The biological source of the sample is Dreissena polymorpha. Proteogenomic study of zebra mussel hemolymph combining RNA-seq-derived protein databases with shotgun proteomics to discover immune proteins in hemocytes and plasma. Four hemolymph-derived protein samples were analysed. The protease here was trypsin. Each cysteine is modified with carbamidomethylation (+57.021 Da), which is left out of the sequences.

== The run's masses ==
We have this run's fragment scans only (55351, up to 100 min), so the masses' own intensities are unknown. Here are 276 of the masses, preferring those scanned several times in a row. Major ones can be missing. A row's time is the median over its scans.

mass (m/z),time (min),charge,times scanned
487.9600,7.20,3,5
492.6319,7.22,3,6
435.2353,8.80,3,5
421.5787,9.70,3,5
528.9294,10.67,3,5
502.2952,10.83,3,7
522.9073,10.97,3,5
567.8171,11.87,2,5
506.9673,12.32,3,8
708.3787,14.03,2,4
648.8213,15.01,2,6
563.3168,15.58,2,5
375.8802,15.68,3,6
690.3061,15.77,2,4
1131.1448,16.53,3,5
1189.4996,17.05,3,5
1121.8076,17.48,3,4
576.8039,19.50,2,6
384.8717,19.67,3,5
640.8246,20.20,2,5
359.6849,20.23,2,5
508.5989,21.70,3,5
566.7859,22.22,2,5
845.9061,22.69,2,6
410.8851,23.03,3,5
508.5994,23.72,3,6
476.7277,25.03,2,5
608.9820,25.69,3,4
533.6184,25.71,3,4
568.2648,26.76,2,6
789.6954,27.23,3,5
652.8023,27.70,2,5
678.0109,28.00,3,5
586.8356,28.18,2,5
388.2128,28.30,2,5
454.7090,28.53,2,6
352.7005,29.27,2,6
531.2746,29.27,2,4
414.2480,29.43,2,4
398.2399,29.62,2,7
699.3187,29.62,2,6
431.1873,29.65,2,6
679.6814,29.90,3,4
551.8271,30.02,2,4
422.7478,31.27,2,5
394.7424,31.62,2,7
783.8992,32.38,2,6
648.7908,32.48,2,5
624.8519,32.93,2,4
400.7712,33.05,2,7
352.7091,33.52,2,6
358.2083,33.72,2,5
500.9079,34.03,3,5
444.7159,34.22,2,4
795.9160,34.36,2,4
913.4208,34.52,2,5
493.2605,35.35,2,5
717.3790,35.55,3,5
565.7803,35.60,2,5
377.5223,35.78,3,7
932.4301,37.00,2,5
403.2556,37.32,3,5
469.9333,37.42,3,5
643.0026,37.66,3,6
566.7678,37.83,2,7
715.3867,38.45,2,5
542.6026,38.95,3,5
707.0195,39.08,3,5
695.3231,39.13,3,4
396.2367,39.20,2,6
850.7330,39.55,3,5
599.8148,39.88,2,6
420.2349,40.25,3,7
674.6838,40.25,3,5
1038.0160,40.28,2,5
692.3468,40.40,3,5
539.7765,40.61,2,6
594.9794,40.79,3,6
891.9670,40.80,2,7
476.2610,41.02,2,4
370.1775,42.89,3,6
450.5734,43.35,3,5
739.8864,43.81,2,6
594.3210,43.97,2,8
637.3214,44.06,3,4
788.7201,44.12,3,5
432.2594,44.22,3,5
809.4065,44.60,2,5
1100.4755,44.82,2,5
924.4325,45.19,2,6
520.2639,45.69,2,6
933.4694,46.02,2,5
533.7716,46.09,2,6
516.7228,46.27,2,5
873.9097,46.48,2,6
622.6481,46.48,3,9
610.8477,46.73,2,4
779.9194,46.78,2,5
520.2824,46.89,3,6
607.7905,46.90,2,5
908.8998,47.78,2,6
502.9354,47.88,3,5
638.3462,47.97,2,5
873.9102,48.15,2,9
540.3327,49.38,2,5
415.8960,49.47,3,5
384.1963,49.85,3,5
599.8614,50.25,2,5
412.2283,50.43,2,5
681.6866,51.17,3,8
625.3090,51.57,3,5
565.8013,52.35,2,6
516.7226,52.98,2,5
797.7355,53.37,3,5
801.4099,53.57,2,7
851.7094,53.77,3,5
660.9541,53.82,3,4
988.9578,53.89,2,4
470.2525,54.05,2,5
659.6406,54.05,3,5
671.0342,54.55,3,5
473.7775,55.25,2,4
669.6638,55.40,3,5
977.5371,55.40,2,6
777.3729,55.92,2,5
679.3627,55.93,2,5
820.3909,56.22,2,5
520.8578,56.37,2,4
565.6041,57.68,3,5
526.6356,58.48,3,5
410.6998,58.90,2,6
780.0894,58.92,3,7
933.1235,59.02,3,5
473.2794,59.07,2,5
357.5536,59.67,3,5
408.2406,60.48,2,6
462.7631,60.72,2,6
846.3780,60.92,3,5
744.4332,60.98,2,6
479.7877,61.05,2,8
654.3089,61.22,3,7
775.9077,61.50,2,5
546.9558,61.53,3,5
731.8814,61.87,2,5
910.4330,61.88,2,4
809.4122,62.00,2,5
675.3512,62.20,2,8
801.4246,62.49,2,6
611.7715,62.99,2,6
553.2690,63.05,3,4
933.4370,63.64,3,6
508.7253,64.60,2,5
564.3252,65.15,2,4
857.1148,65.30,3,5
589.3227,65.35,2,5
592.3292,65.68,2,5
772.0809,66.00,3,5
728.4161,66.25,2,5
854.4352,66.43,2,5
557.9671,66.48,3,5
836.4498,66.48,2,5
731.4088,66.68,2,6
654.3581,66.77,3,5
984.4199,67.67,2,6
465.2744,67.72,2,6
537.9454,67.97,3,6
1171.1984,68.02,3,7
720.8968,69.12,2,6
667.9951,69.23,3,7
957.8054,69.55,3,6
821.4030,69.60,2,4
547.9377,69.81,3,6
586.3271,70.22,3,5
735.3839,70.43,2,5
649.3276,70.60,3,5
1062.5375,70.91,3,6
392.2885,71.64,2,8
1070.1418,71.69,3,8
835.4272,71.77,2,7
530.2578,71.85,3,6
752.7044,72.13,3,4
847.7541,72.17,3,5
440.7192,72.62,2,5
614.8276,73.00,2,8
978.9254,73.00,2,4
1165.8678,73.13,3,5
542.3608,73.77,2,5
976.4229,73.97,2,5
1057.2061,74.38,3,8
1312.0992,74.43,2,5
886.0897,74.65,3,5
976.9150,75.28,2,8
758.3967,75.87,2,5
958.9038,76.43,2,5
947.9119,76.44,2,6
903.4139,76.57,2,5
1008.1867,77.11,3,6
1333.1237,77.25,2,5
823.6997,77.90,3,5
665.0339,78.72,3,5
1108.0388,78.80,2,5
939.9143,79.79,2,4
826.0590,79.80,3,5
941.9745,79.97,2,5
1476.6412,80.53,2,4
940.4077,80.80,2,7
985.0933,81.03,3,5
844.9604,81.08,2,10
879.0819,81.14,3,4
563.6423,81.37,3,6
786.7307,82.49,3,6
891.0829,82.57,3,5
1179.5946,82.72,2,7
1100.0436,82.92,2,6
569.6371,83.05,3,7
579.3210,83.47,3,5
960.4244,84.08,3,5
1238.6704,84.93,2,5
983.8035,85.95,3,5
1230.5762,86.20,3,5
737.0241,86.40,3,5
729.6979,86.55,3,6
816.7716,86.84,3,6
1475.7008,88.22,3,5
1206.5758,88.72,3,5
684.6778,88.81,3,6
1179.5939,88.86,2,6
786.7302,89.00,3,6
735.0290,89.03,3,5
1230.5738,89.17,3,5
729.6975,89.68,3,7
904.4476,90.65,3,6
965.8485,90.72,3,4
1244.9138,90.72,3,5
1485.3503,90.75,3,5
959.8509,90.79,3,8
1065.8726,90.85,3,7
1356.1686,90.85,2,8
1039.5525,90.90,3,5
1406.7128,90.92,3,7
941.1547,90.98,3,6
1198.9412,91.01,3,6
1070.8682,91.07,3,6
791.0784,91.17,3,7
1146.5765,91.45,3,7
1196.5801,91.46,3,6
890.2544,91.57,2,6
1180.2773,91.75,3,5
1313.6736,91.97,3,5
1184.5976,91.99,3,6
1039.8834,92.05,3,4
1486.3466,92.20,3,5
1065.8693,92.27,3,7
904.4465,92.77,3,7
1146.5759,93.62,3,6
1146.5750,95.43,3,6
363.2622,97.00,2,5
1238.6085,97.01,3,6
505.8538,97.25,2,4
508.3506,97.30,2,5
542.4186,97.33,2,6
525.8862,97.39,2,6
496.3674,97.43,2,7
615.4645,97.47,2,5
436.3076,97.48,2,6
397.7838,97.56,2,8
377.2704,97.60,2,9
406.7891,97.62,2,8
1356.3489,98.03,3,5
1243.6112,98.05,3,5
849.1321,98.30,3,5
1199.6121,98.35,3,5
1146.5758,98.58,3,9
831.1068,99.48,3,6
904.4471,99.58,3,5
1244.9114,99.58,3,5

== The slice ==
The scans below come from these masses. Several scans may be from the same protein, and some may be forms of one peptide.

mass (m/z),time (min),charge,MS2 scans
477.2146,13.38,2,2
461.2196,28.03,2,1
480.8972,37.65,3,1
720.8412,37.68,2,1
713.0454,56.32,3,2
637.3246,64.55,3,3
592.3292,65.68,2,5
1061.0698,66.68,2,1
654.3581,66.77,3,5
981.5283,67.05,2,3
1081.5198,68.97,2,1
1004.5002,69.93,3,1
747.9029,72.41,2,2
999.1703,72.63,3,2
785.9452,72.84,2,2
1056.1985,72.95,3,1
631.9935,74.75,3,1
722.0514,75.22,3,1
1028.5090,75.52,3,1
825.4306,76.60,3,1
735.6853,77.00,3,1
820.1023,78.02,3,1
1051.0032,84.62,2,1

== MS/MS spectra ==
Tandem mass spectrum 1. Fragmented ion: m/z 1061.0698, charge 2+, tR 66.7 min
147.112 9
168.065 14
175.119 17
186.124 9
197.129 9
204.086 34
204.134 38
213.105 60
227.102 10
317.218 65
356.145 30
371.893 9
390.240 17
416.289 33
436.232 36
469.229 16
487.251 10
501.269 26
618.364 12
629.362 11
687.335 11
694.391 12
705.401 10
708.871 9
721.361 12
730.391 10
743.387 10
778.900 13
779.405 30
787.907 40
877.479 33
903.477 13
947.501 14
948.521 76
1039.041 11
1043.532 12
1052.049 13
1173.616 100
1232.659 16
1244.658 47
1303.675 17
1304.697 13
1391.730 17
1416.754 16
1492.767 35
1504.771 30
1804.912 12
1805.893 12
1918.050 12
ID: VKGTDKTFAPEEISAMVLGK
P(correct): 99%
From: Uncharacterized protein (DPMN_156142, A0A9D4FP92)
Peak identities: [(1173.616, "y11"), (948.521, "b9"), (317.218, "y3"), (1244.658, "y12"), (787.907, "b15++"), (204.134, "y2"), (1492.767, "y14"), (416.289, "y4"), (877.479, "b8"), (356.145, "int PEE"), (779.405, "b15-NH3++"), (501.269, "b5"), (1391.730, "y13"), (1303.675, "b12"), (1416.754, "b13"), (469.229, "int PEEI"), (947.501, "y18++"), (778.900, "b15-H2O++"), (1052.049, "prec-H2O++"), (1804.912, "b17"), (618.364, "y6"), (629.362, "b6"), (743.387, "b14-H2O++"), (227.102, "int PE"), (705.401, "y7"), (708.871, "b13++"), (147.112, "y1"), (186.124, "y2-H2O")]

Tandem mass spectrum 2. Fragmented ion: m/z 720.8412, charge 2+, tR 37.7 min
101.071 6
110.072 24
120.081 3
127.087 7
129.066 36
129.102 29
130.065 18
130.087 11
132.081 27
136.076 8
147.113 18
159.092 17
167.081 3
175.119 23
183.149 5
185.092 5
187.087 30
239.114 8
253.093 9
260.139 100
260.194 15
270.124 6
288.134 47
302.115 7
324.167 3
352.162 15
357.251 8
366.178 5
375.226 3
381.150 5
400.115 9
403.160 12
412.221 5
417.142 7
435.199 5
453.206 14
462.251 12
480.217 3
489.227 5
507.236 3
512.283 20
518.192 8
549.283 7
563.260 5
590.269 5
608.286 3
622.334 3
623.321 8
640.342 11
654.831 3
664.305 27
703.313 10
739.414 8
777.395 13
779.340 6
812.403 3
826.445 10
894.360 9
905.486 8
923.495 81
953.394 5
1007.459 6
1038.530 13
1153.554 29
ID: TWDDPSVQHDIK
P(correct): 99%
From: Uncharacterized protein (DPMN_156142, A0A9D4FP92)
Peak identities: [(260.139, "a2"), (923.495, "y8"), (288.134, "b2"), (129.102, "y1-H2O"), (1153.554, "y10"), (664.305, "int PSVQHD"), (110.072, "imm(H)"), (512.283, "y4"), (147.113, "y1"), (159.092, "imm(W)"), (260.194, "y2"), (1038.530, "y9"), (403.160, "b3"), (462.251, "y8++"), (640.342, "y5"), (130.087, "y1-NH3"), (826.445, "y7"), (253.093, "int HD"), (623.321, "y5-NH3"), (739.414, "y6"), (518.192, "b4"), (905.486, "y8-H2O"), (417.142, "int WDD"), (302.115, "int WD"), (101.071, "imm(Q)"), (270.124, "b2-H2O"), (412.221, "int PSVQ"), (185.092, "int PS"), (366.178, "int HDI"), (381.150, "int QHD"), (375.226, "y3"), (480.217, "int VQHD"), (622.334, "y5-H2O"), (167.081, "int PS-H2O")]

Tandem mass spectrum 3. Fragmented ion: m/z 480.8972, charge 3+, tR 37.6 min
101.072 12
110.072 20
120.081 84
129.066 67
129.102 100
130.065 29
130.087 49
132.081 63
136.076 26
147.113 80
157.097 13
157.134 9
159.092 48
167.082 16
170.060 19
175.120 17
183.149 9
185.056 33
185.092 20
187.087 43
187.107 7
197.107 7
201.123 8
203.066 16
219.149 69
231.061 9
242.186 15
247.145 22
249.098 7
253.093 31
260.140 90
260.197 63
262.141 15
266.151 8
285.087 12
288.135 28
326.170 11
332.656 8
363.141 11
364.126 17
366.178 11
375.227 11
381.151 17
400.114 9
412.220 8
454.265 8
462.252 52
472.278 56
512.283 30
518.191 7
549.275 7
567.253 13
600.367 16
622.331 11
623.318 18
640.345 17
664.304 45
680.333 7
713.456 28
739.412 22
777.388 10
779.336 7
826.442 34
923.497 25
Same neutral mass as scan 2, at another charge and at about the same time. Shared peaks include that scan's y2, y3, y4, y5, y6, y7, y8 and y8++.
ID: TWDDPSVQHDIK
P(correct): 99%
From: Uncharacterized protein (DPMN_156142, A0A9D4FP92)
Peak identities: [(129.102, "y1-H2O"), (260.140, "a2"), (147.113, "y1"), (260.197, "y2"), (462.252, "y8++"), (130.087, "y1-NH3"), (159.092, "imm(W)"), (664.304, "int PSVQHD"), (826.442, "y7"), (512.283, "y4"), (288.135, "b2"), (923.497, "y8"), (739.412, "y6"), (110.072, "imm(H)"), (623.318, "y5-NH3"), (640.345, "y5"), (381.151, "int QHD"), (242.186, "y2-H2O"), (101.072, "imm(Q)"), (366.178, "int HDI"), (375.227, "y3"), (622.331, "y5-H2O"), (412.220, "int PSVQ"), (549.275, "int PSVQH"), (518.191, "b4")]

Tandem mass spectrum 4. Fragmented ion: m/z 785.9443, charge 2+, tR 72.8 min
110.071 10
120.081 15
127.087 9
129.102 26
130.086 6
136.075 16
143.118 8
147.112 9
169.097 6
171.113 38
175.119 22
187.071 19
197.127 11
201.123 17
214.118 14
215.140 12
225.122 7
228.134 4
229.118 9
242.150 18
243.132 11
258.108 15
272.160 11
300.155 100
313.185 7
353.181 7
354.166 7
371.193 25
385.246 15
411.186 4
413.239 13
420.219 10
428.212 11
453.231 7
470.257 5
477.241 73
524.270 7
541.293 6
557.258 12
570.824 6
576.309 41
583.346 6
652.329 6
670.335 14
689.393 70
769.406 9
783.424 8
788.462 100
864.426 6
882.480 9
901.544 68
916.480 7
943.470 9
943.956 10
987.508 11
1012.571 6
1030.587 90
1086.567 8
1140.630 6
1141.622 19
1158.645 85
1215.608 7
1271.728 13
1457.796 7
ID: IGEIQEIVLVGGSTR
P(correct): 99%
From: Uncharacterized protein (DPMN_156142, A0A9D4FP92)
Peak identities: [(788.462, "y8"), (300.155, "b3"), (1030.587, "y10"), (1158.645, "y11"), (477.241, "y5"), (689.393, "y7"), (901.544, "y9"), (576.309, "y6"), (171.113, "b2"), (371.193, "int EIQ"), (175.119, "y1"), (187.071, "int GE"), (1141.622, "y11-NH3"), (242.150, "int IQ"), (385.246, "a4"), (258.108, "int QE"), (214.118, "int VGG"), (670.335, "b6"), (413.239, "b4"), (1271.728, "y12"), (215.140, "int EI-CO"), (428.212, "int GEIQ"), (243.132, "int EI"), (272.160, "a3"), (420.219, "y4"), (143.118, "a2"), (783.424, "b7"), (353.181, "int EIQ-H2O"), (225.122, "int EI-H2O"), (1457.796, "y14"), (524.270, "b5-NH3"), (570.824, "y11-H2O++"), (652.329, "b6-H2O"), (1140.630, "y11-H2O"), (1012.571, "y10-H2O"), (541.293, "b5"), (470.257, "int QEIV")]

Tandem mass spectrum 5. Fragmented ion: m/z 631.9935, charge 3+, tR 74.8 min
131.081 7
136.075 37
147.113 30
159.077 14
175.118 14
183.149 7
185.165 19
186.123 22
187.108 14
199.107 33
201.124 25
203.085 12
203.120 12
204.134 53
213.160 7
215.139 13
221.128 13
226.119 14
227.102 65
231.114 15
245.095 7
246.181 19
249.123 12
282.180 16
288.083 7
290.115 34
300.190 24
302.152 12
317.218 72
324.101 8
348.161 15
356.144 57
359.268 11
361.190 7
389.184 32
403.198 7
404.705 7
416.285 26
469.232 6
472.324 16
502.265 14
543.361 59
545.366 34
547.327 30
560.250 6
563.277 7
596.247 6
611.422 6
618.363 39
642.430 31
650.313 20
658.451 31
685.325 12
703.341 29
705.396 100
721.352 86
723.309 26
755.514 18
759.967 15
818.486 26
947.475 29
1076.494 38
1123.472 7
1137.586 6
Compared with scan 1, this peptide measures about 227.17 Da lighter. Recurring here: that scan's y1, y2, y3, y4, y6 and y7. Moved by the same mass: that scan's b8 to 650.313 (b6 here), b9 to 721.352 (b7 here), b12 to 1076.494 (b10 here).
ID: GTDKTFAPEEISAMVLGK
P(correct): 99%
From: Uncharacterized protein (DPMN_156142, A0A9D4FP92)
Peak identities: [(705.396, "y7"), (721.352, "b7"), (317.218, "y3"), (227.102, "int PE"), (356.144, "int PEE"), (204.134, "y2"), (618.363, "y6"), (1076.494, "b10"), (290.115, "int SAM"), (199.107, "int PE-CO"), (389.184, "int SAMV"), (147.113, "y1"), (547.327, "y5"), (703.341, "b7-H2O"), (818.486, "y8"), (416.285, "y4"), (201.124, "int IS"), (300.190, "y3-NH3"), (186.123, "y2-H2O"), (650.313, "b6"), (185.165, "int VL-CO"), (231.114, "int MV"), (187.108, "y2-NH3"), (159.077, "b2"), (221.128, "int TF-CO"), (203.120, "int MV-CO"), (302.152, "int AMV"), (249.123, "int TF"), (203.085, "int AM"), (213.160, "int VL"), (131.081, "a2"), (403.198, "int ISAM"), (469.232, "int PEEI")]
Further peaks fit a co-eluting peptide: VGDKCYIDDGLISVIVK/3 at m/z 632.01, with y2 246.181, y3 359.268, y5 545.366, b5 560.250, y6 658.451, b6 723.309, b10 1123.472

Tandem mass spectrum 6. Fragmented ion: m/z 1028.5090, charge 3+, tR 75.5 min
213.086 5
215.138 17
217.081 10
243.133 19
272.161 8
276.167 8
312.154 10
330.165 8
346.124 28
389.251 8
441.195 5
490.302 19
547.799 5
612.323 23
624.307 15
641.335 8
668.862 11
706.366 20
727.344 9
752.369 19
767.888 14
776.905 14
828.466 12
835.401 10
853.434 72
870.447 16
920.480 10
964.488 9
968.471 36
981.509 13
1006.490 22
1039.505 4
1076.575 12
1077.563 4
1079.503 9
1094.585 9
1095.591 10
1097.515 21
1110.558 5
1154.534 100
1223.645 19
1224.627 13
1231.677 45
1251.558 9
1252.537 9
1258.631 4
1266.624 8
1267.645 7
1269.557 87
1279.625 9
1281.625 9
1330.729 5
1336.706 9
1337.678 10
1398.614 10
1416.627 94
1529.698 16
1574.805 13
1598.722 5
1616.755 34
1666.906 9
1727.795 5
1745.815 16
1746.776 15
ID: ALSSQHQTKIEIESLFDGEDFSETLTR via the M+2 peak
P(correct): 99%
From: Uncharacterized protein (DPMN_156142, A0A9D4FP92)
Peak identities: [(1154.534, "y10"), (1416.627, "y12"), (1269.557, "y11"), (853.434, "y7"), (968.471, "y8"), (1616.755, "y14"), (612.323, "b11++"), (1097.515, "y9"), (706.366, "y6"), (752.369, "b7"), (243.133, "int IE"), (1223.645, "b11"), (490.302, "y4"), (215.138, "int TL"), (1745.815, "y15"), (1529.698, "y13"), (624.307, "b6"), (767.888, "b14-H2O++"), (776.905, "b14++"), (981.509, "b9"), (1076.575, "b10-H2O"), (668.862, "b12++"), (835.401, "b8-H2O"), (217.081, "int ES"), (1398.614, "y12-H2O"), (1095.591, "b10 13C"), (312.154, "int IES-H2O"), (964.488, "b17++"), (1252.537, "y11-NH3"), (1079.503, "y9-H2O"), (1251.558, "y11-H2O"), (1336.706, "b12"), (1094.585, "b10"), (389.251, "y3"), (272.161, "b3"), (276.167, "y2"), (330.165, "int IES"), (1598.722, "y14-H2O"), (547.799, "b10++"), (1727.795, "y15-H2O"), (1077.563, "b10-NH3")]

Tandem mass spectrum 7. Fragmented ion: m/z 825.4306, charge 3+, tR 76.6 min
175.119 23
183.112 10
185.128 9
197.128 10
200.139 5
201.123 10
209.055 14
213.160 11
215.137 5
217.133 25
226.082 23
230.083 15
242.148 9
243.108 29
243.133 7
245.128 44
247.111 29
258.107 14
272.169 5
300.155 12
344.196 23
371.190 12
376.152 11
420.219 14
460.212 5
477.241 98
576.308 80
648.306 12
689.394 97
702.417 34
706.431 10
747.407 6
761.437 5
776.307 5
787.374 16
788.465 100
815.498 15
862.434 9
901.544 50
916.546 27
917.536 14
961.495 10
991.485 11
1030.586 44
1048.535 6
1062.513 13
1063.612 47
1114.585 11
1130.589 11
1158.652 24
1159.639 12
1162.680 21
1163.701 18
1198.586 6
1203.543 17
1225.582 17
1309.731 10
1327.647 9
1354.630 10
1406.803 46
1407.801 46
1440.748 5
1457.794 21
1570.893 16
Against scan 4, the neutral mass is about 903.40 Da heavier. Recurring here: scan 4's y5, y6, y7, y8, y9, y10, y11 and y14. Shifted by that mass: that scan's b3 to 1203.543 (b11 here).
ID: VM[Oxidation]EDGDLKIGEIQEIVLVGGSTR
P(correct): 99%
From: Uncharacterized protein (DPMN_156142, A0A9D4FP92)
Peak identities: [(788.465, "y8"), (477.241, "y5"), (689.394, "y7"), (576.308, "y6"), (901.544, "y9"), (1030.586, "y10"), (247.111, "b2"), (1158.652, "y11"), (175.119, "y1"), (1457.794, "y14"), (1203.543, "b11"), (1570.893, "y15"), (787.374, "b14++"), (258.107, "int QE"), (420.219, "y4"), (300.155, "int IGE"), (371.190, "int EIQ"), (213.160, "int IV"), (1114.585, "y21++"), (376.152, "b3"), (183.112, "b2-CH4SO"), (242.148, "int IQ"), (243.133, "int EI"), (776.307, "b7"), (215.137, "int EI-CO"), (460.212, "y5-NH3")]

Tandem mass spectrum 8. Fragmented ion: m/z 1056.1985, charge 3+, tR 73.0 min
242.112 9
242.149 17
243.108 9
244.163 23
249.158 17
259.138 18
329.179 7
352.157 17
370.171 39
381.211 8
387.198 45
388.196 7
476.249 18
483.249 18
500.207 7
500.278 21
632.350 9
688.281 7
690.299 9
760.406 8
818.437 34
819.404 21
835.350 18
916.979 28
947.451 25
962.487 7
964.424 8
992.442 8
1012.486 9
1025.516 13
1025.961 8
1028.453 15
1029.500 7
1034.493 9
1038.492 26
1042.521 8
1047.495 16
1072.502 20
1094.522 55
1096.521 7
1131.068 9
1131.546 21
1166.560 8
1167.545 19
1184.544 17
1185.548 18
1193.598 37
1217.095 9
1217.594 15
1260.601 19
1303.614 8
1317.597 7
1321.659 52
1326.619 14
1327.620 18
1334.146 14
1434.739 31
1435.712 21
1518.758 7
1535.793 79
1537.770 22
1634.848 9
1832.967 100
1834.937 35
ID: K[Carbamyl]SQIFSTAADNQPTVTIQVFEGERPMTK
P(correct): 65%
Alternatives: [Carbamyl]-KSQIFSTAADNQPTVTIQVFEGERPMTK (25%)
The fragments leave the site open.
From: Uncharacterized protein (DPMN_156142, A0A9D4FP92)
Peak identities for the leading candidate: [(1832.967, "y16"), (1535.793, "y13"), (1094.522, "y9"), (1321.659, "y11"), (387.198, "b3"), (370.171, "b3-NH3"), (1193.598, "y10"), (1434.739, "y12"), (916.979, "y16++"), (947.451, "y8"), (500.278, "b4"), (1260.601, "y23++"), (476.249, "y4"), (259.138, "b2"), (483.249, "b4-NH3"), (242.149, "int QI"), (1217.594, "y22++ 13C"), (1334.146, "y24++"), (632.350, "y5"), (1634.848, "y14"), (1217.095, "y22++"), (1131.068, "y20++"), (243.108, "int NQ"), (242.112, "b2-NH3"), (1166.560, "b21-NH3++"), (1303.614, "y11-H2O"), (1518.758, "y13-NH3"), (329.179, "int SQI"), (1029.500, "y18-NH3++"), (1317.597, "b12-NH3")]

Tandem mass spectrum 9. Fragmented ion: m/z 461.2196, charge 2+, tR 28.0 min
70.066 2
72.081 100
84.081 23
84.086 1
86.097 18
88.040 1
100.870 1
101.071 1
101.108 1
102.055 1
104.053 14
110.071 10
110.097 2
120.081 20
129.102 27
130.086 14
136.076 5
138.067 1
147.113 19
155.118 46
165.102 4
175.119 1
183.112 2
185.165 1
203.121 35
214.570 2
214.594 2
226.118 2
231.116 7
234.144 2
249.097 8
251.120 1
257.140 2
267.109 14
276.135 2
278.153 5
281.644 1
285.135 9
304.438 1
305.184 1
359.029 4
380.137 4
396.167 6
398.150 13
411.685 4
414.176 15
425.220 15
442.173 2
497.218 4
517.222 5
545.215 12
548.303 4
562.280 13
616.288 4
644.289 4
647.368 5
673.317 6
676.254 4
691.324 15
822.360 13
ID: VMEHFMK
P(correct): 99%
From: Uncharacterized protein (DPMN_156142, A0A9D4FP92)
Peak identities: [(72.081, "imm(V)"), (203.121, "a2"), (129.102, "y1-H2O"), (84.081, "imm(K-NH3)"), (120.081, "imm(F)"), (147.113, "y1"), (425.220, "y3"), (414.176, "int EHF"), (691.324, "y5"), (130.086, "y1-NH3"), (104.053, "imm(M)"), (267.109, "int EH"), (398.150, "int MEH"), (562.280, "y4"), (822.360, "y6"), (545.215, "int MEHF"), (110.071, "imm(H)"), (285.135, "int HF"), (249.097, "int EH-H2O"), (231.116, "b2"), (673.317, "y5-H2O"), (396.167, "int EHF-H2O"), (278.153, "y2"), (411.685, "y6++"), (497.218, "b4"), (380.137, "int MEH-H2O"), (644.289, "b5"), (616.288, "a5"), (257.140, "int HF-CO"), (102.055, "imm(E)"), (281.644, "y4++"), (101.108, "imm(K)")]

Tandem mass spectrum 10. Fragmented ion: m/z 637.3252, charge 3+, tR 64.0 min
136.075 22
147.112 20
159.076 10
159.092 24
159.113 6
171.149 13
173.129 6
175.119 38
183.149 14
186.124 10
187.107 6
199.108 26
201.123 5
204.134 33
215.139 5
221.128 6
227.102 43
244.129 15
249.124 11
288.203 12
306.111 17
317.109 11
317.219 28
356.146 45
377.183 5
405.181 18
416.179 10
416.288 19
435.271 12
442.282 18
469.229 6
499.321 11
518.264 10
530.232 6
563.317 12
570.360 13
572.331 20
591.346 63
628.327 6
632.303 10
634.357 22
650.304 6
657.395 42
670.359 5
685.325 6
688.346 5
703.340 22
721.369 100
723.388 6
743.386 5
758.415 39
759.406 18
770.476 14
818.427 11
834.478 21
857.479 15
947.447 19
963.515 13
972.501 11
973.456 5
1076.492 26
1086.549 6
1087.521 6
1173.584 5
Against scan 5, the neutral mass is about 16.00 Da heavier. The peaks in common include scan 5's b2, b6, b10, y1, y2, y3 and y4. Moved by the same mass: scan 5's y5 to 563.317, y6 to 634.357, y8 to 834.478.
ID: GTDKTFAPEEISAM[Oxidation]VLGK
P(correct): 99%
From: Uncharacterized protein (DPMN_156142, A0A9D4FP92)
Peak identities: [(356.146, "int PEE"), (657.395, "y7-CH4SO"), (204.134, "y2"), (317.219, "y3"), (1076.492, "b10"), (634.357, "y6"), (703.340, "b7-H2O"), (834.478, "y8"), (147.112, "y1"), (416.288, "y4"), (947.447, "b9"), (405.181, "int SAM[Oxidation]V"), (306.111, "int SAM[Oxidation]"), (770.476, "y8-CH4SO"), (963.515, "y9"), (570.360, "y6-CH4SO"), (563.317, "y5"), (499.321, "y5-CH4SO"), (632.303, "b6-H2O"), (159.076, "b2"), (186.124, "y2-H2O"), (187.107, "y2-NH3"), (469.229, "int PEEI"), (530.232, "b10-NH3++"), (650.304, "b6"), (159.113, "y3++")]
Further peaks fit a co-eluting peptide: VSNDVWHFLR/2 at m/z 636.83, with y1 175.119, y2 288.203, b4 416.179, y3 435.271, y4 572.331, y6 857.479, y7 972.501, y8 1086.549, y9 1173.584

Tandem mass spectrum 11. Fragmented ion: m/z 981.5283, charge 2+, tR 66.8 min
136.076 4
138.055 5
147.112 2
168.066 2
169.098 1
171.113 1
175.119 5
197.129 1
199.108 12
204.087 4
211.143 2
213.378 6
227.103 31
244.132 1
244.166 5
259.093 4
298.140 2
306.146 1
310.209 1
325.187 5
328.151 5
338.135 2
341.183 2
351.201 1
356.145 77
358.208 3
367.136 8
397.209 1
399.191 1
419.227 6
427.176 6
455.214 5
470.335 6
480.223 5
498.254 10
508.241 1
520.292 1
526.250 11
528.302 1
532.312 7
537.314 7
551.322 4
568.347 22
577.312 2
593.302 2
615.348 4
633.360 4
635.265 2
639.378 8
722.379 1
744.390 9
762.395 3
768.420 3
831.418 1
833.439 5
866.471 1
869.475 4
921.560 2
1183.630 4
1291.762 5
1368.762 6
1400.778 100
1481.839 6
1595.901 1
ID: DNHLLGKFDLTGIPPAPR via the M+1 peak
P(correct): 65%
From: Uncharacterized protein (DPMN_156142, A0A9D4FP92), if the peptide is right
Peak identities: [(367.136, "b3"), (537.314, "y5"), (1368.762, "y13"), (1481.839, "y14"), (480.223, "b4"), (175.119, "y1"), (1183.630, "y11"), (633.360, "y6-NH3"), (921.560, "y9"), (577.312, "b10++"), (593.302, "b5"), (520.292, "y5-NH3")]

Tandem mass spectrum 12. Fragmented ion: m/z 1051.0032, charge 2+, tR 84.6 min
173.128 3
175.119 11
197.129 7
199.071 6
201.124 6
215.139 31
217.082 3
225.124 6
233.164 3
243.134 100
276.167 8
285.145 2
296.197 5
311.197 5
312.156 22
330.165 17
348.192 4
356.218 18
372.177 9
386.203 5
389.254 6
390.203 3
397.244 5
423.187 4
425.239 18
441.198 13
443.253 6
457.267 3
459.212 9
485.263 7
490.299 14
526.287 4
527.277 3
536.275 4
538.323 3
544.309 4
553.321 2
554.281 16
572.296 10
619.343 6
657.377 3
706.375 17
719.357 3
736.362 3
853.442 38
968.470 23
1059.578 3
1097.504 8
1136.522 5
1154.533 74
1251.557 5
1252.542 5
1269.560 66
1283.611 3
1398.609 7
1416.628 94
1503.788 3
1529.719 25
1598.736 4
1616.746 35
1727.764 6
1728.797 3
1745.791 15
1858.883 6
ID: IEIESLFDGEDFSETLTR
P(correct): 99%
From: Uncharacterized protein (DPMN_156142, A0A9D4FP92)
Peak identities: [(243.134, "b2"), (1416.628, "y12"), (1154.533, "y10"), (1269.560, "y11"), (853.442, "y7"), (1616.746, "y14"), (215.139, "a2"), (1529.719, "y13"), (968.470, "y8"), (312.156, "int IES-H2O"), (356.218, "b3"), (330.165, "int IES"), (706.375, "y6"), (554.281, "b5-H2O"), (1745.791, "y15"), (490.299, "y4"), (175.119, "y1"), (572.296, "b5"), (459.212, "int EIES"), (372.177, "int EIE"), (276.167, "y2"), (1097.504, "y9"), (485.263, "b4"), (1398.609, "y12-H2O"), (1727.764, "y15-H2O"), (389.254, "y3"), (443.253, "int IESL"), (225.124, "b2-H2O"), (1858.883, "y16"), (619.343, "y5"), (201.124, "int SL"), (199.071, "int ES-H2O"), (1136.522, "y10-H2O"), (1252.542, "y11-NH3"), (1251.557, "y11-H2O"), (1598.736, "y14-H2O"), (348.192, "int SLF"), (173.128, "int SL-CO"), (217.082, "int ES"), (457.267, "a4")]

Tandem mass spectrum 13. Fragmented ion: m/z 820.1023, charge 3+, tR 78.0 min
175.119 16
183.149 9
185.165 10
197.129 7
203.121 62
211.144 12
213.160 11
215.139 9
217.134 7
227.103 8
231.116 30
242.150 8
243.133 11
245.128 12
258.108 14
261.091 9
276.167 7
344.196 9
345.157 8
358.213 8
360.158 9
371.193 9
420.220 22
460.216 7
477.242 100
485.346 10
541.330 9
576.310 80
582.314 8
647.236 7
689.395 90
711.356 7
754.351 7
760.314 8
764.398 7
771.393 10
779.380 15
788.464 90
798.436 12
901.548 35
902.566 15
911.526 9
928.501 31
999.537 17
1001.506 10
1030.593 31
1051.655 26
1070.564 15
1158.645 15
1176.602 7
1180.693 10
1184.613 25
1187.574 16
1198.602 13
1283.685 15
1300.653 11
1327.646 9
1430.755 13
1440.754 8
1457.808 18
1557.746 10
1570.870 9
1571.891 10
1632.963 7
Against scan 7, the neutral mass is about 15.98 Da lighter. The peaks in common include that scan's y6, y7, y8, y9, y10, y11, y14 and y15. Moved by the same mass, divided by the ion's charge: that scan's b3 to 360.158, b7 to 760.314, b11 to 1187.574, b14++ to 779.380.
ID: VMEDGDLKIGEIQEIVLVGGSTR
P(correct): 99%
From: Uncharacterized protein (DPMN_156142, A0A9D4FP92)
Peak identities: [(477.242, "y5"), (689.395, "y7"), (788.464, "y8"), (576.310, "y6"), (203.121, "a2"), (901.548, "y9"), (1030.593, "y10"), (231.116, "b2"), (420.220, "y4"), (1457.808, "y14"), (175.119, "y1"), (1187.574, "b11"), (779.380, "b14++"), (1158.645, "y11"), (258.108, "int QE"), (1300.653, "b12"), (213.160, "int IV"), (243.133, "int EI"), (185.165, "int IV-CO"), (1001.506, "b9"), (1557.746, "b14"), (215.139, "int EI-CO"), (371.193, "int EIQ"), (1570.870, "y15"), (360.158, "b3"), (261.091, "int ME"), (760.314, "b7"), (242.150, "int IQ"), (276.167, "y2"), (647.236, "b6"), (460.216, "y5-NH3")]

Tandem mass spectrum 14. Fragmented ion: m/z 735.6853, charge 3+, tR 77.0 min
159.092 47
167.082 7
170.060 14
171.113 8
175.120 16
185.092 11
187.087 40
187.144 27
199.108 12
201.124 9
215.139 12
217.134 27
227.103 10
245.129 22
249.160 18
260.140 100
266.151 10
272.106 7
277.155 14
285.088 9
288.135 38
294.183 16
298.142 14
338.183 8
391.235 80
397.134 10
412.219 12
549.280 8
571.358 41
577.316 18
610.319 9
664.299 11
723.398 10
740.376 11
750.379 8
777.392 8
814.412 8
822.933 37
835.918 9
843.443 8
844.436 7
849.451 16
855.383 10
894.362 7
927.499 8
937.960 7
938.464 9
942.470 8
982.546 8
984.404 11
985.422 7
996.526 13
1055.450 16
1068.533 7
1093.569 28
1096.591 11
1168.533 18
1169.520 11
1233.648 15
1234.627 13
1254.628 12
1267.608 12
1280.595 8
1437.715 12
ID: no confident match

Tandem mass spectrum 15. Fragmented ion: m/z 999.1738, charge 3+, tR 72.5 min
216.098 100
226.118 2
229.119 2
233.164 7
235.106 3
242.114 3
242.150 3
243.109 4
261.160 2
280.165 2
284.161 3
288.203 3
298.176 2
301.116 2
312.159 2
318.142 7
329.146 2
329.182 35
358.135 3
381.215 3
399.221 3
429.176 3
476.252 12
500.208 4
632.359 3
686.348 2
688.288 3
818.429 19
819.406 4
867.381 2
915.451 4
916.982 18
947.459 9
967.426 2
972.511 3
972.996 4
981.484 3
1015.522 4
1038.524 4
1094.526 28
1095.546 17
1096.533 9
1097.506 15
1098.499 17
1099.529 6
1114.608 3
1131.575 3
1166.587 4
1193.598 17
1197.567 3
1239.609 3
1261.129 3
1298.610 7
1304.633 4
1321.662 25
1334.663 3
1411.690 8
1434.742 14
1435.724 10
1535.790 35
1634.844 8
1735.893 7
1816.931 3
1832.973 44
ID: SQIFSTAADNQPTVTIQVFEGERPMTK
P(correct): 90%
From: Uncharacterized protein (DPMN_156142, A0A9D4FP92)
Peak identities: [(216.098, "b2"), (1832.973, "y16"), (1535.790, "y13"), (329.182, "b3"), (1094.526, "y9"), (1321.662, "y11"), (818.429, "y7"), (916.982, "y16++"), (1095.546, "y19++"), (1193.598, "y10"), (1434.742, "y12"), (476.252, "b4"), (947.459, "y8"), (1634.844, "y14"), (1735.893, "y15"), (233.164, "int IF-CO"), (1304.633, "y11-NH3"), (1166.587, "y21++"), (243.109, "int NQ"), (632.359, "y5"), (429.176, "int ADNQ"), (358.135, "int DNQ"), (235.106, "int FS"), (242.150, "int QI"), (972.511, "y17-NH3++"), (312.159, "b3-NH3"), (280.165, "int PTV-H2O"), (301.116, "int ADN"), (298.176, "int PTV"), (261.160, "int IF"), (226.118, "int QP")]

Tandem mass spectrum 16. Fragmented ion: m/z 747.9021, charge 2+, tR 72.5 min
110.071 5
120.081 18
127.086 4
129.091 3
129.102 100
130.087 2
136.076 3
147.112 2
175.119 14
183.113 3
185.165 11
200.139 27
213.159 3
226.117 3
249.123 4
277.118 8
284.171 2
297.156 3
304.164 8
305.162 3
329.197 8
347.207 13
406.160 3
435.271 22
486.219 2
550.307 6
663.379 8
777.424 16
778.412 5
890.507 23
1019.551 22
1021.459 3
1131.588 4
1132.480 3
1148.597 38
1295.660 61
ID: AKFEELNIDLFR
P(correct): 99%
From: Uncharacterized protein (DPMN_156142, A0A9D4FP92)
Peak identities: [(1295.660, "y10"), (1148.597, "y9"), (200.139, "b2"), (890.507, "y7"), (435.271, "y3"), (1019.551, "y8"), (120.081, "imm(F)"), (777.424, "y6"), (175.119, "y1"), (347.207, "b3"), (329.197, "b3-H2O"), (277.118, "int FE"), (663.379, "y5"), (249.123, "int FE-CO"), (183.113, "b2-NH3"), (305.162, "y2-NH3"), (406.160, "int FEE"), (486.219, "int EELN")]

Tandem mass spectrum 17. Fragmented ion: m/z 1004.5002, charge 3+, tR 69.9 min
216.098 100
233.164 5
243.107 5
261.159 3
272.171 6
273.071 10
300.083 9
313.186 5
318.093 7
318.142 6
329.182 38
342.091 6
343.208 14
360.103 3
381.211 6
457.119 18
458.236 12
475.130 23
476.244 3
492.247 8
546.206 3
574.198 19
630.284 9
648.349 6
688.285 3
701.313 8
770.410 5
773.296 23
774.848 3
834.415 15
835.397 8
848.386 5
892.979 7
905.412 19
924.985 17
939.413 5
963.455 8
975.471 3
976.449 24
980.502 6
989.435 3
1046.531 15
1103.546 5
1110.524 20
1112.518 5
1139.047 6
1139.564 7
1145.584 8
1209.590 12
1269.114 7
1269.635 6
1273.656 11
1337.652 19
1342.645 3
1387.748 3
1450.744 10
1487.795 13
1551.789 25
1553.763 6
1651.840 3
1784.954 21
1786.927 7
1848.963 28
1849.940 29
Relative to scan 15, the neutral mass is about 15.98 Da heavier. Shared peaks include scan 15's b2, b3 and b4. Shifted by that mass: that scan's y5 to 648.349, y7 to 834.415, y8 to 963.455, y9 to 1110.524, y10 to 1209.590.
ID: SQIFSTAADNQPTVTIQVFEGERPM[Oxidation]TK
P(correct): 99%
From: Uncharacterized protein (DPMN_156142, A0A9D4FP92)
Peak identities: [(216.098, "b2"), (329.182, "b3"), (1848.963, "y16"), (1551.789, "y13"), (1784.954, "y16-CH4SO"), (1110.524, "y9"), (1337.652, "y11"), (924.985, "y16++"), (834.415, "y7"), (1046.531, "y9-CH4SO"), (1487.795, "y13-CH4SO"), (1209.590, "y10"), (458.236, "b4-H2O"), (1273.656, "y11-CH4SO"), (1450.744, "y12"), (492.247, "y4"), (963.455, "y8"), (892.979, "y16-CH4SO++"), (1139.047, "y20++"), (648.349, "y5"), (980.502, "y17-NH3++"), (243.107, "int NQ"), (1103.546, "y19++"), (233.164, "int IF-CO"), (476.244, "b4"), (261.159, "int IF")]

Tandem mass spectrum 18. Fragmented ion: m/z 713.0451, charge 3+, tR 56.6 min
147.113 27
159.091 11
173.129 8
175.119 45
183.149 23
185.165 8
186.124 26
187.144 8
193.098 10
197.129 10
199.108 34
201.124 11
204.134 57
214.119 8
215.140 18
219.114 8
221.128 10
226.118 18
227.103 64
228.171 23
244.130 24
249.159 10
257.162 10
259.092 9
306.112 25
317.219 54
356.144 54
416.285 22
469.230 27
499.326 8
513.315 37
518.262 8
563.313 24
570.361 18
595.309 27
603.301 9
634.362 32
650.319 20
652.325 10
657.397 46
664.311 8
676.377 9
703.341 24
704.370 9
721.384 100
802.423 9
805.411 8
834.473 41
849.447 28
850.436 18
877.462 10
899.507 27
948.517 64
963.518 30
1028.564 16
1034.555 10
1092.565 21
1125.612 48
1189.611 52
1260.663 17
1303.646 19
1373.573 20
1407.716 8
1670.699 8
Compared with scan 1, the neutral mass is about 15.99 Da heavier. Shared peaks include that scan's b8, b9, y1, y2, y3 and y4. Shifted by that mass: that scan's y6 to 634.362, y7 to 721.384, y11 to 1189.611, y12 to 1260.663, y13 to 1407.716.
ID: VKGTDKTFAPEEISAM[Oxidation]VLGK
P(correct): 99%
From: Uncharacterized protein (DPMN_156142, A0A9D4FP92)
Peak identities: [(721.384, "y7"), (227.103, "int PE"), (948.517, "b9"), (204.134, "y2"), (317.219, "y3"), (356.144, "int PEE"), (1189.611, "y11"), (1125.612, "y11-CH4SO"), (657.397, "y7-CH4SO"), (834.473, "y8"), (199.108, "int PE-CO"), (634.362, "y6"), (963.518, "y9"), (147.113, "y1"), (469.230, "int PEEI"), (595.309, "y11++"), (186.124, "y2-H2O"), (306.112, "int SAM[Oxidation]"), (244.130, "int DK"), (563.313, "y5"), (228.171, "b2"), (416.285, "y4"), (1092.565, "y10"), (1303.646, "b12"), (570.361, "y6-CH4SO"), (1260.663, "y12"), (1028.564, "y10-CH4SO"), (201.124, "int IS"), (652.325, "b12++"), (877.462, "b8"), (704.370, "y13++"), (259.092, "int EE"), (173.129, "int IS-CO"), (499.326, "y5-CH4SO"), (1407.716, "y13"), (219.114, "int FA")]

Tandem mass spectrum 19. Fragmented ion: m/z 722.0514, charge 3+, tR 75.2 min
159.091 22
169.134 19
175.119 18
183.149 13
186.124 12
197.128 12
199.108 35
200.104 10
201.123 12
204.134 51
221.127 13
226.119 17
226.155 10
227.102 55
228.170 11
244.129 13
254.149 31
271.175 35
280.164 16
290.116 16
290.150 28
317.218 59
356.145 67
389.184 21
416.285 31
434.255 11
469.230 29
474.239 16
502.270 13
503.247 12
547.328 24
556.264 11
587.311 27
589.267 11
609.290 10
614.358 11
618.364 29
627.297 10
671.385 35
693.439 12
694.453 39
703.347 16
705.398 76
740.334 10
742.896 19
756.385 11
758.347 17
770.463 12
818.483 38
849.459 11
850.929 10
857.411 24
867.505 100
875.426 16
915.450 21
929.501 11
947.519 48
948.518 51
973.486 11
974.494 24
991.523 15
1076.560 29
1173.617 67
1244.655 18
Compared with scan 1, this peptide measures about 43.01 Da heavier. The peaks in common include that scan's y2, y3, y4, y6, y7, y11 and y12. Moved by the same mass: scan 1's b9 to 991.523.
ID: VK[Carbamyl]GTDKTFAPEEISAMVLGK
P(correct): 85%
From: Uncharacterized protein (DPMN_156142, A0A9D4FP92)
Peak identities: [(705.398, "y7"), (1173.617, "y11"), (356.145, "int PEE"), (317.218, "y3"), (227.102, "int PE"), (204.134, "y2"), (948.518, "y9 13C"), (947.519, "y9"), (818.483, "y8"), (271.175, "b2"), (199.108, "int PE-CO"), (416.285, "y4"), (254.149, "b2-NH3"), (1076.560, "y10"), (618.364, "y6"), (469.230, "int PEEI"), (587.311, "y11++"), (974.494, "b9-NH3"), (547.328, "y5"), (389.184, "int SAMV"), (915.450, "b17-H2O++"), (1244.655, "y12"), (290.116, "int SAM"), (991.523, "b9"), (244.129, "int DK"), (186.124, "y2-H2O"), (201.123, "int IS"), (929.501, "y9-H2O"), (756.385, "b7-NH3"), (556.264, "int PEEIS"), (627.297, "int PEEISA")]

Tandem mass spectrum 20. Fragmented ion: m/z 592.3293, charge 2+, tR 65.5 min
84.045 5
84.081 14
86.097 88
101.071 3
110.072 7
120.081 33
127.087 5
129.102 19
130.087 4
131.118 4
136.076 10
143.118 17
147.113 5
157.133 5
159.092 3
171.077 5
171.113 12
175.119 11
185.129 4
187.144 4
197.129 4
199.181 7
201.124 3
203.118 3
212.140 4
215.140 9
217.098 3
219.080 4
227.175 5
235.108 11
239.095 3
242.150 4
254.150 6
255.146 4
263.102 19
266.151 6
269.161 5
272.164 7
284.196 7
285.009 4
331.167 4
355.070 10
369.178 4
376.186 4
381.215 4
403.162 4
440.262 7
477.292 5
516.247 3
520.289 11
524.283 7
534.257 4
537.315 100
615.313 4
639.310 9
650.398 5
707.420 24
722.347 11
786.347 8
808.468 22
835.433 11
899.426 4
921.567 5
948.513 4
ID: FDLTGIPPAPR
P(correct): 99%
From: Uncharacterized protein (DPMN_156142, A0A9D4FP92)
Peak identities: [(537.315, "y5"), (86.097, "imm(L/I)"), (120.081, "imm(F)"), (707.420, "y7"), (808.468, "y8"), (263.102, "b2"), (143.118, "int GI-CO"), (171.113, "int GI"), (175.119, "y1"), (520.289, "y5-NH3"), (235.108, "a2"), (215.140, "int LT"), (440.262, "y4"), (266.151, "int PPA"), (650.398, "y6"), (269.161, "y5++"), (255.146, "y2-NH3"), (534.257, "b5"), (187.144, "int LT-CO"), (376.186, "b3"), (197.129, "int LT-H2O"), (516.247, "b5-H2O")]

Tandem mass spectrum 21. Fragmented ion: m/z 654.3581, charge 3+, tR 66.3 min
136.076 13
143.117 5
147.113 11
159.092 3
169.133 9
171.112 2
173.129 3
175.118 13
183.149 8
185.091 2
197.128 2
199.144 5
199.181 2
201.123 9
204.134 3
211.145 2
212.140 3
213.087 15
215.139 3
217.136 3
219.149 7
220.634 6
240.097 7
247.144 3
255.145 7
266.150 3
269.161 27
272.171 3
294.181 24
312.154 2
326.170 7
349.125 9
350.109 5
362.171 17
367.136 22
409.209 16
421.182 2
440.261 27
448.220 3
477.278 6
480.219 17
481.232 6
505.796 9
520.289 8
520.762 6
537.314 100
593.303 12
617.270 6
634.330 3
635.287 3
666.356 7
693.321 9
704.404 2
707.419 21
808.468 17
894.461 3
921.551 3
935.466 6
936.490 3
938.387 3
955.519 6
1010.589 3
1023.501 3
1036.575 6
Against scan 20, this peptide measures about 777.41 Da heavier. Recurring here: that scan's y1, y4, y5, y5++, y7 and y8.
ID: DNHLLGKFDLTGIPPAPR
P(correct): 99%
From: Uncharacterized protein (DPMN_156142, A0A9D4FP92)
Peak identities: [(537.314, "y5"), (269.161, "y5++"), (440.261, "y4"), (367.136, "b3"), (707.419, "y7"), (808.468, "y8"), (480.219, "b4"), (175.118, "y1"), (593.303, "b5"), (349.125, "b3-H2O"), (520.289, "y5-NH3"), (183.149, "int IP-CO"), (255.145, "y2-NH3"), (520.762, "b9++"), (1036.575, "y10"), (220.634, "y4++"), (143.117, "int LG-CO"), (350.109, "b3-NH3"), (272.171, "y2"), (215.139, "int LT"), (921.551, "y9"), (266.150, "int PPA"), (448.220, "int GKFD"), (171.112, "int LG"), (197.128, "int LT-H2O"), (211.145, "int IP")]

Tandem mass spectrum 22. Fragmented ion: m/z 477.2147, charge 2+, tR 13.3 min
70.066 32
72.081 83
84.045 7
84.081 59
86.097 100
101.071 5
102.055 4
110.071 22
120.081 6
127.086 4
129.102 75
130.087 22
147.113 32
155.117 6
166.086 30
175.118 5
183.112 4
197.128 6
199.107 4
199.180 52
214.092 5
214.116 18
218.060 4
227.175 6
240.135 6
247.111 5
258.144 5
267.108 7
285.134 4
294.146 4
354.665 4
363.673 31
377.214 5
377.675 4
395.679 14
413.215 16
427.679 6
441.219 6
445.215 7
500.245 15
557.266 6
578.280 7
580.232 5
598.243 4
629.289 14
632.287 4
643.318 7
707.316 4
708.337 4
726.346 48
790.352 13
ID: VM[Oxidation]EHFM[Oxidation]K
P(correct): 99%
From: Uncharacterized protein (DPMN_156142, A0A9D4FP92)
Peak identities: [(72.081, "imm(V)"), (129.102, "y1-H2O"), (84.081, "imm(K-NH3)"), (147.113, "y1"), (110.071, "imm(H)"), (130.087, "y1-NH3"), (395.679, "y6-CH4SO++"), (790.352, "y6-CH4SO"), (445.215, "prec-CH4SO++"), (84.045, "imm(E-H2O)"), (578.280, "y4"), (643.318, "y5-CH4SO"), (441.219, "y3"), (120.081, "imm(F)"), (427.679, "y6++"), (247.111, "b2"), (183.112, "b2-CH4SO"), (102.055, "imm(E)"), (294.146, "y2"), (707.316, "y5")]

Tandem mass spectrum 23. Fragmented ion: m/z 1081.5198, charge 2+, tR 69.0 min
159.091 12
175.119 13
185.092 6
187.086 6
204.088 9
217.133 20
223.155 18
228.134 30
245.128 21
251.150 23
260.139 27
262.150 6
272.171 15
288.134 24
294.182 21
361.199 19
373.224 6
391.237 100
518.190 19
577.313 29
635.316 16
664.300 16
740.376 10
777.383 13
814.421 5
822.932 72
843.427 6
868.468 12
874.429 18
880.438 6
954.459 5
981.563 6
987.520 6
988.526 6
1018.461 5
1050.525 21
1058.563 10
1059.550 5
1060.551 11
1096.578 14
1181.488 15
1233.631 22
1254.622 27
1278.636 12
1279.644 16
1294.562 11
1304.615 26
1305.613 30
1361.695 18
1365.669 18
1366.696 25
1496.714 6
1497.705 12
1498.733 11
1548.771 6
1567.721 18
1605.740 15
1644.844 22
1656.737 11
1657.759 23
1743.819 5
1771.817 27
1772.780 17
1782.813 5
Relative to scan 3, this peptide measures about 721.36 Da heavier. Shared peaks include that scan's b2 and b4. Moved by the same mass: that scan's y1 to 868.468 (y6 here), y2 to 981.563 (y7 here), y3 to 1096.578 (y8 here), y4 to 1233.631 (y9 here), y5 to 1361.695 (y10 here).
ID: TWDDPSVQHDIKYWPFK
P(correct): 99%
From: Uncharacterized protein (DPMN_156142, A0A9D4FP92)
Peak identities: [(391.237, "y3"), (822.932, "y13++"), (228.134, "int VQ"), (577.313, "y4"), (1771.817, "b14"), (260.139, "a2"), (288.134, "b2"), (1644.844, "y13"), (1233.631, "y9"), (294.182, "y2"), (245.128, "int PF"), (217.133, "int PF-CO"), (518.190, "b4"), (1361.695, "y10"), (1567.721, "b13-H2O"), (664.300, "int PSVQHD"), (1181.488, "b10"), (1096.578, "y8"), (868.468, "y6"), (159.091, "imm(W)"), (1294.562, "b11"), (740.376, "y5"), (185.092, "int PS"), (981.563, "y7"), (373.224, "y3-H2O"), (880.438, "y14++"), (814.421, "y13-NH3++"), (1743.819, "a14")]

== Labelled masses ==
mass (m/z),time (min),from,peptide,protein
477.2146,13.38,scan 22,VM[Oxidation]EHFM[Oxidation]K,Uncharacterized protein (A0A9D4FP92)
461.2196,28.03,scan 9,VMEHFMK,Uncharacterized protein (A0A9D4FP92)
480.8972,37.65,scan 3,TWDDPSVQHDIK,Uncharacterized protein (A0A9D4FP92)
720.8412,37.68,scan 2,TWDDPSVQHDIK,Uncharacterized protein (A0A9D4FP92)
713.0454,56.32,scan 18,VKGTDKTFAPEEISAM[Oxidation]VLGK,Uncharacterized protein (A0A9D4FP92)
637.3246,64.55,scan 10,GTDKTFAPEEISAM[Oxidation]VLGK,Uncharacterized protein (A0A9D4FP92)
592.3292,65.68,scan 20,FDLTGIPPAPR,Uncharacterized protein (A0A9D4FP92)
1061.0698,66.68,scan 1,VKGTDKTFAPEEISAMVLGK,Uncharacterized protein (A0A9D4FP92)
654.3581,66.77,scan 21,DNHLLGKFDLTGIPPAPR,Uncharacterized protein (A0A9D4FP92)
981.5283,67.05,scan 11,DNHLLGKFDLTGIPPAPR via the M+1 peak (uncertain),"Uncharacterized protein (A0A9D4FP92), if the peptide is right"
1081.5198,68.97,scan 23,TWDDPSVQHDIKYWPFK,Uncharacterized protein (A0A9D4FP92)
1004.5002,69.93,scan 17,SQIFSTAADNQPTVTIQVFEGERPM[Oxidation]TK,Uncharacterized protein (A0A9D4FP92)
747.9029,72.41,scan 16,AKFEELNIDLFR,Uncharacterized protein (A0A9D4FP92)
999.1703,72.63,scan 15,SQIFSTAADNQPTVTIQVFEGERPMTK,Uncharacterized protein (A0A9D4FP92)
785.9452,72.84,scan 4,IGEIQEIVLVGGSTR,Uncharacterized protein (A0A9D4FP92)
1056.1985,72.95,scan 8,K[Carbamyl]SQIFSTAADNQPTVTIQVFEGERPMTK (site uncertain),Uncharacterized protein (A0A9D4FP92)
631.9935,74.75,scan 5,GTDKTFAPEEISAMVLGK,Uncharacterized protein (A0A9D4FP92)
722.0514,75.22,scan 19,VK[Carbamyl]GTDKTFAPEEISAMVLGK,Uncharacterized protein (A0A9D4FP92)
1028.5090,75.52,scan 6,ALSSQHQTKIEIESLFDGEDFSETLTR via the M+2 peak,Uncharacterized protein (A0A9D4FP92)
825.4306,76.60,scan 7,VM[Oxidation]EDGDLKIGEIQEIVLVGGSTR,Uncharacterized protein (A0A9D4FP92)
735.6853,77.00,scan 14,not assigned,-
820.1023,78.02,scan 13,VMEDGDLKIGEIQEIVLVGGSTR,Uncharacterized protein (A0A9D4FP92)
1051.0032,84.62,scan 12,IEIESLFDGEDFSETLTR,Uncharacterized protein (A0A9D4FP92)

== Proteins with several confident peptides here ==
- Scans 1, 2, 3, 4, 5, 6, 7, 8, 9, 10, 12, 13, 15, 16, 17, 18, 19, 20, 21, 22 and 23: 14 peptides of Uncharacterized protein (DPMN_156142, A0A9D4FP92). These scans cover residues 163-179, 193-212, 322-328, 358-396, 405-427 and 507-552 of its 716 residues. Scan 11 may belong here too.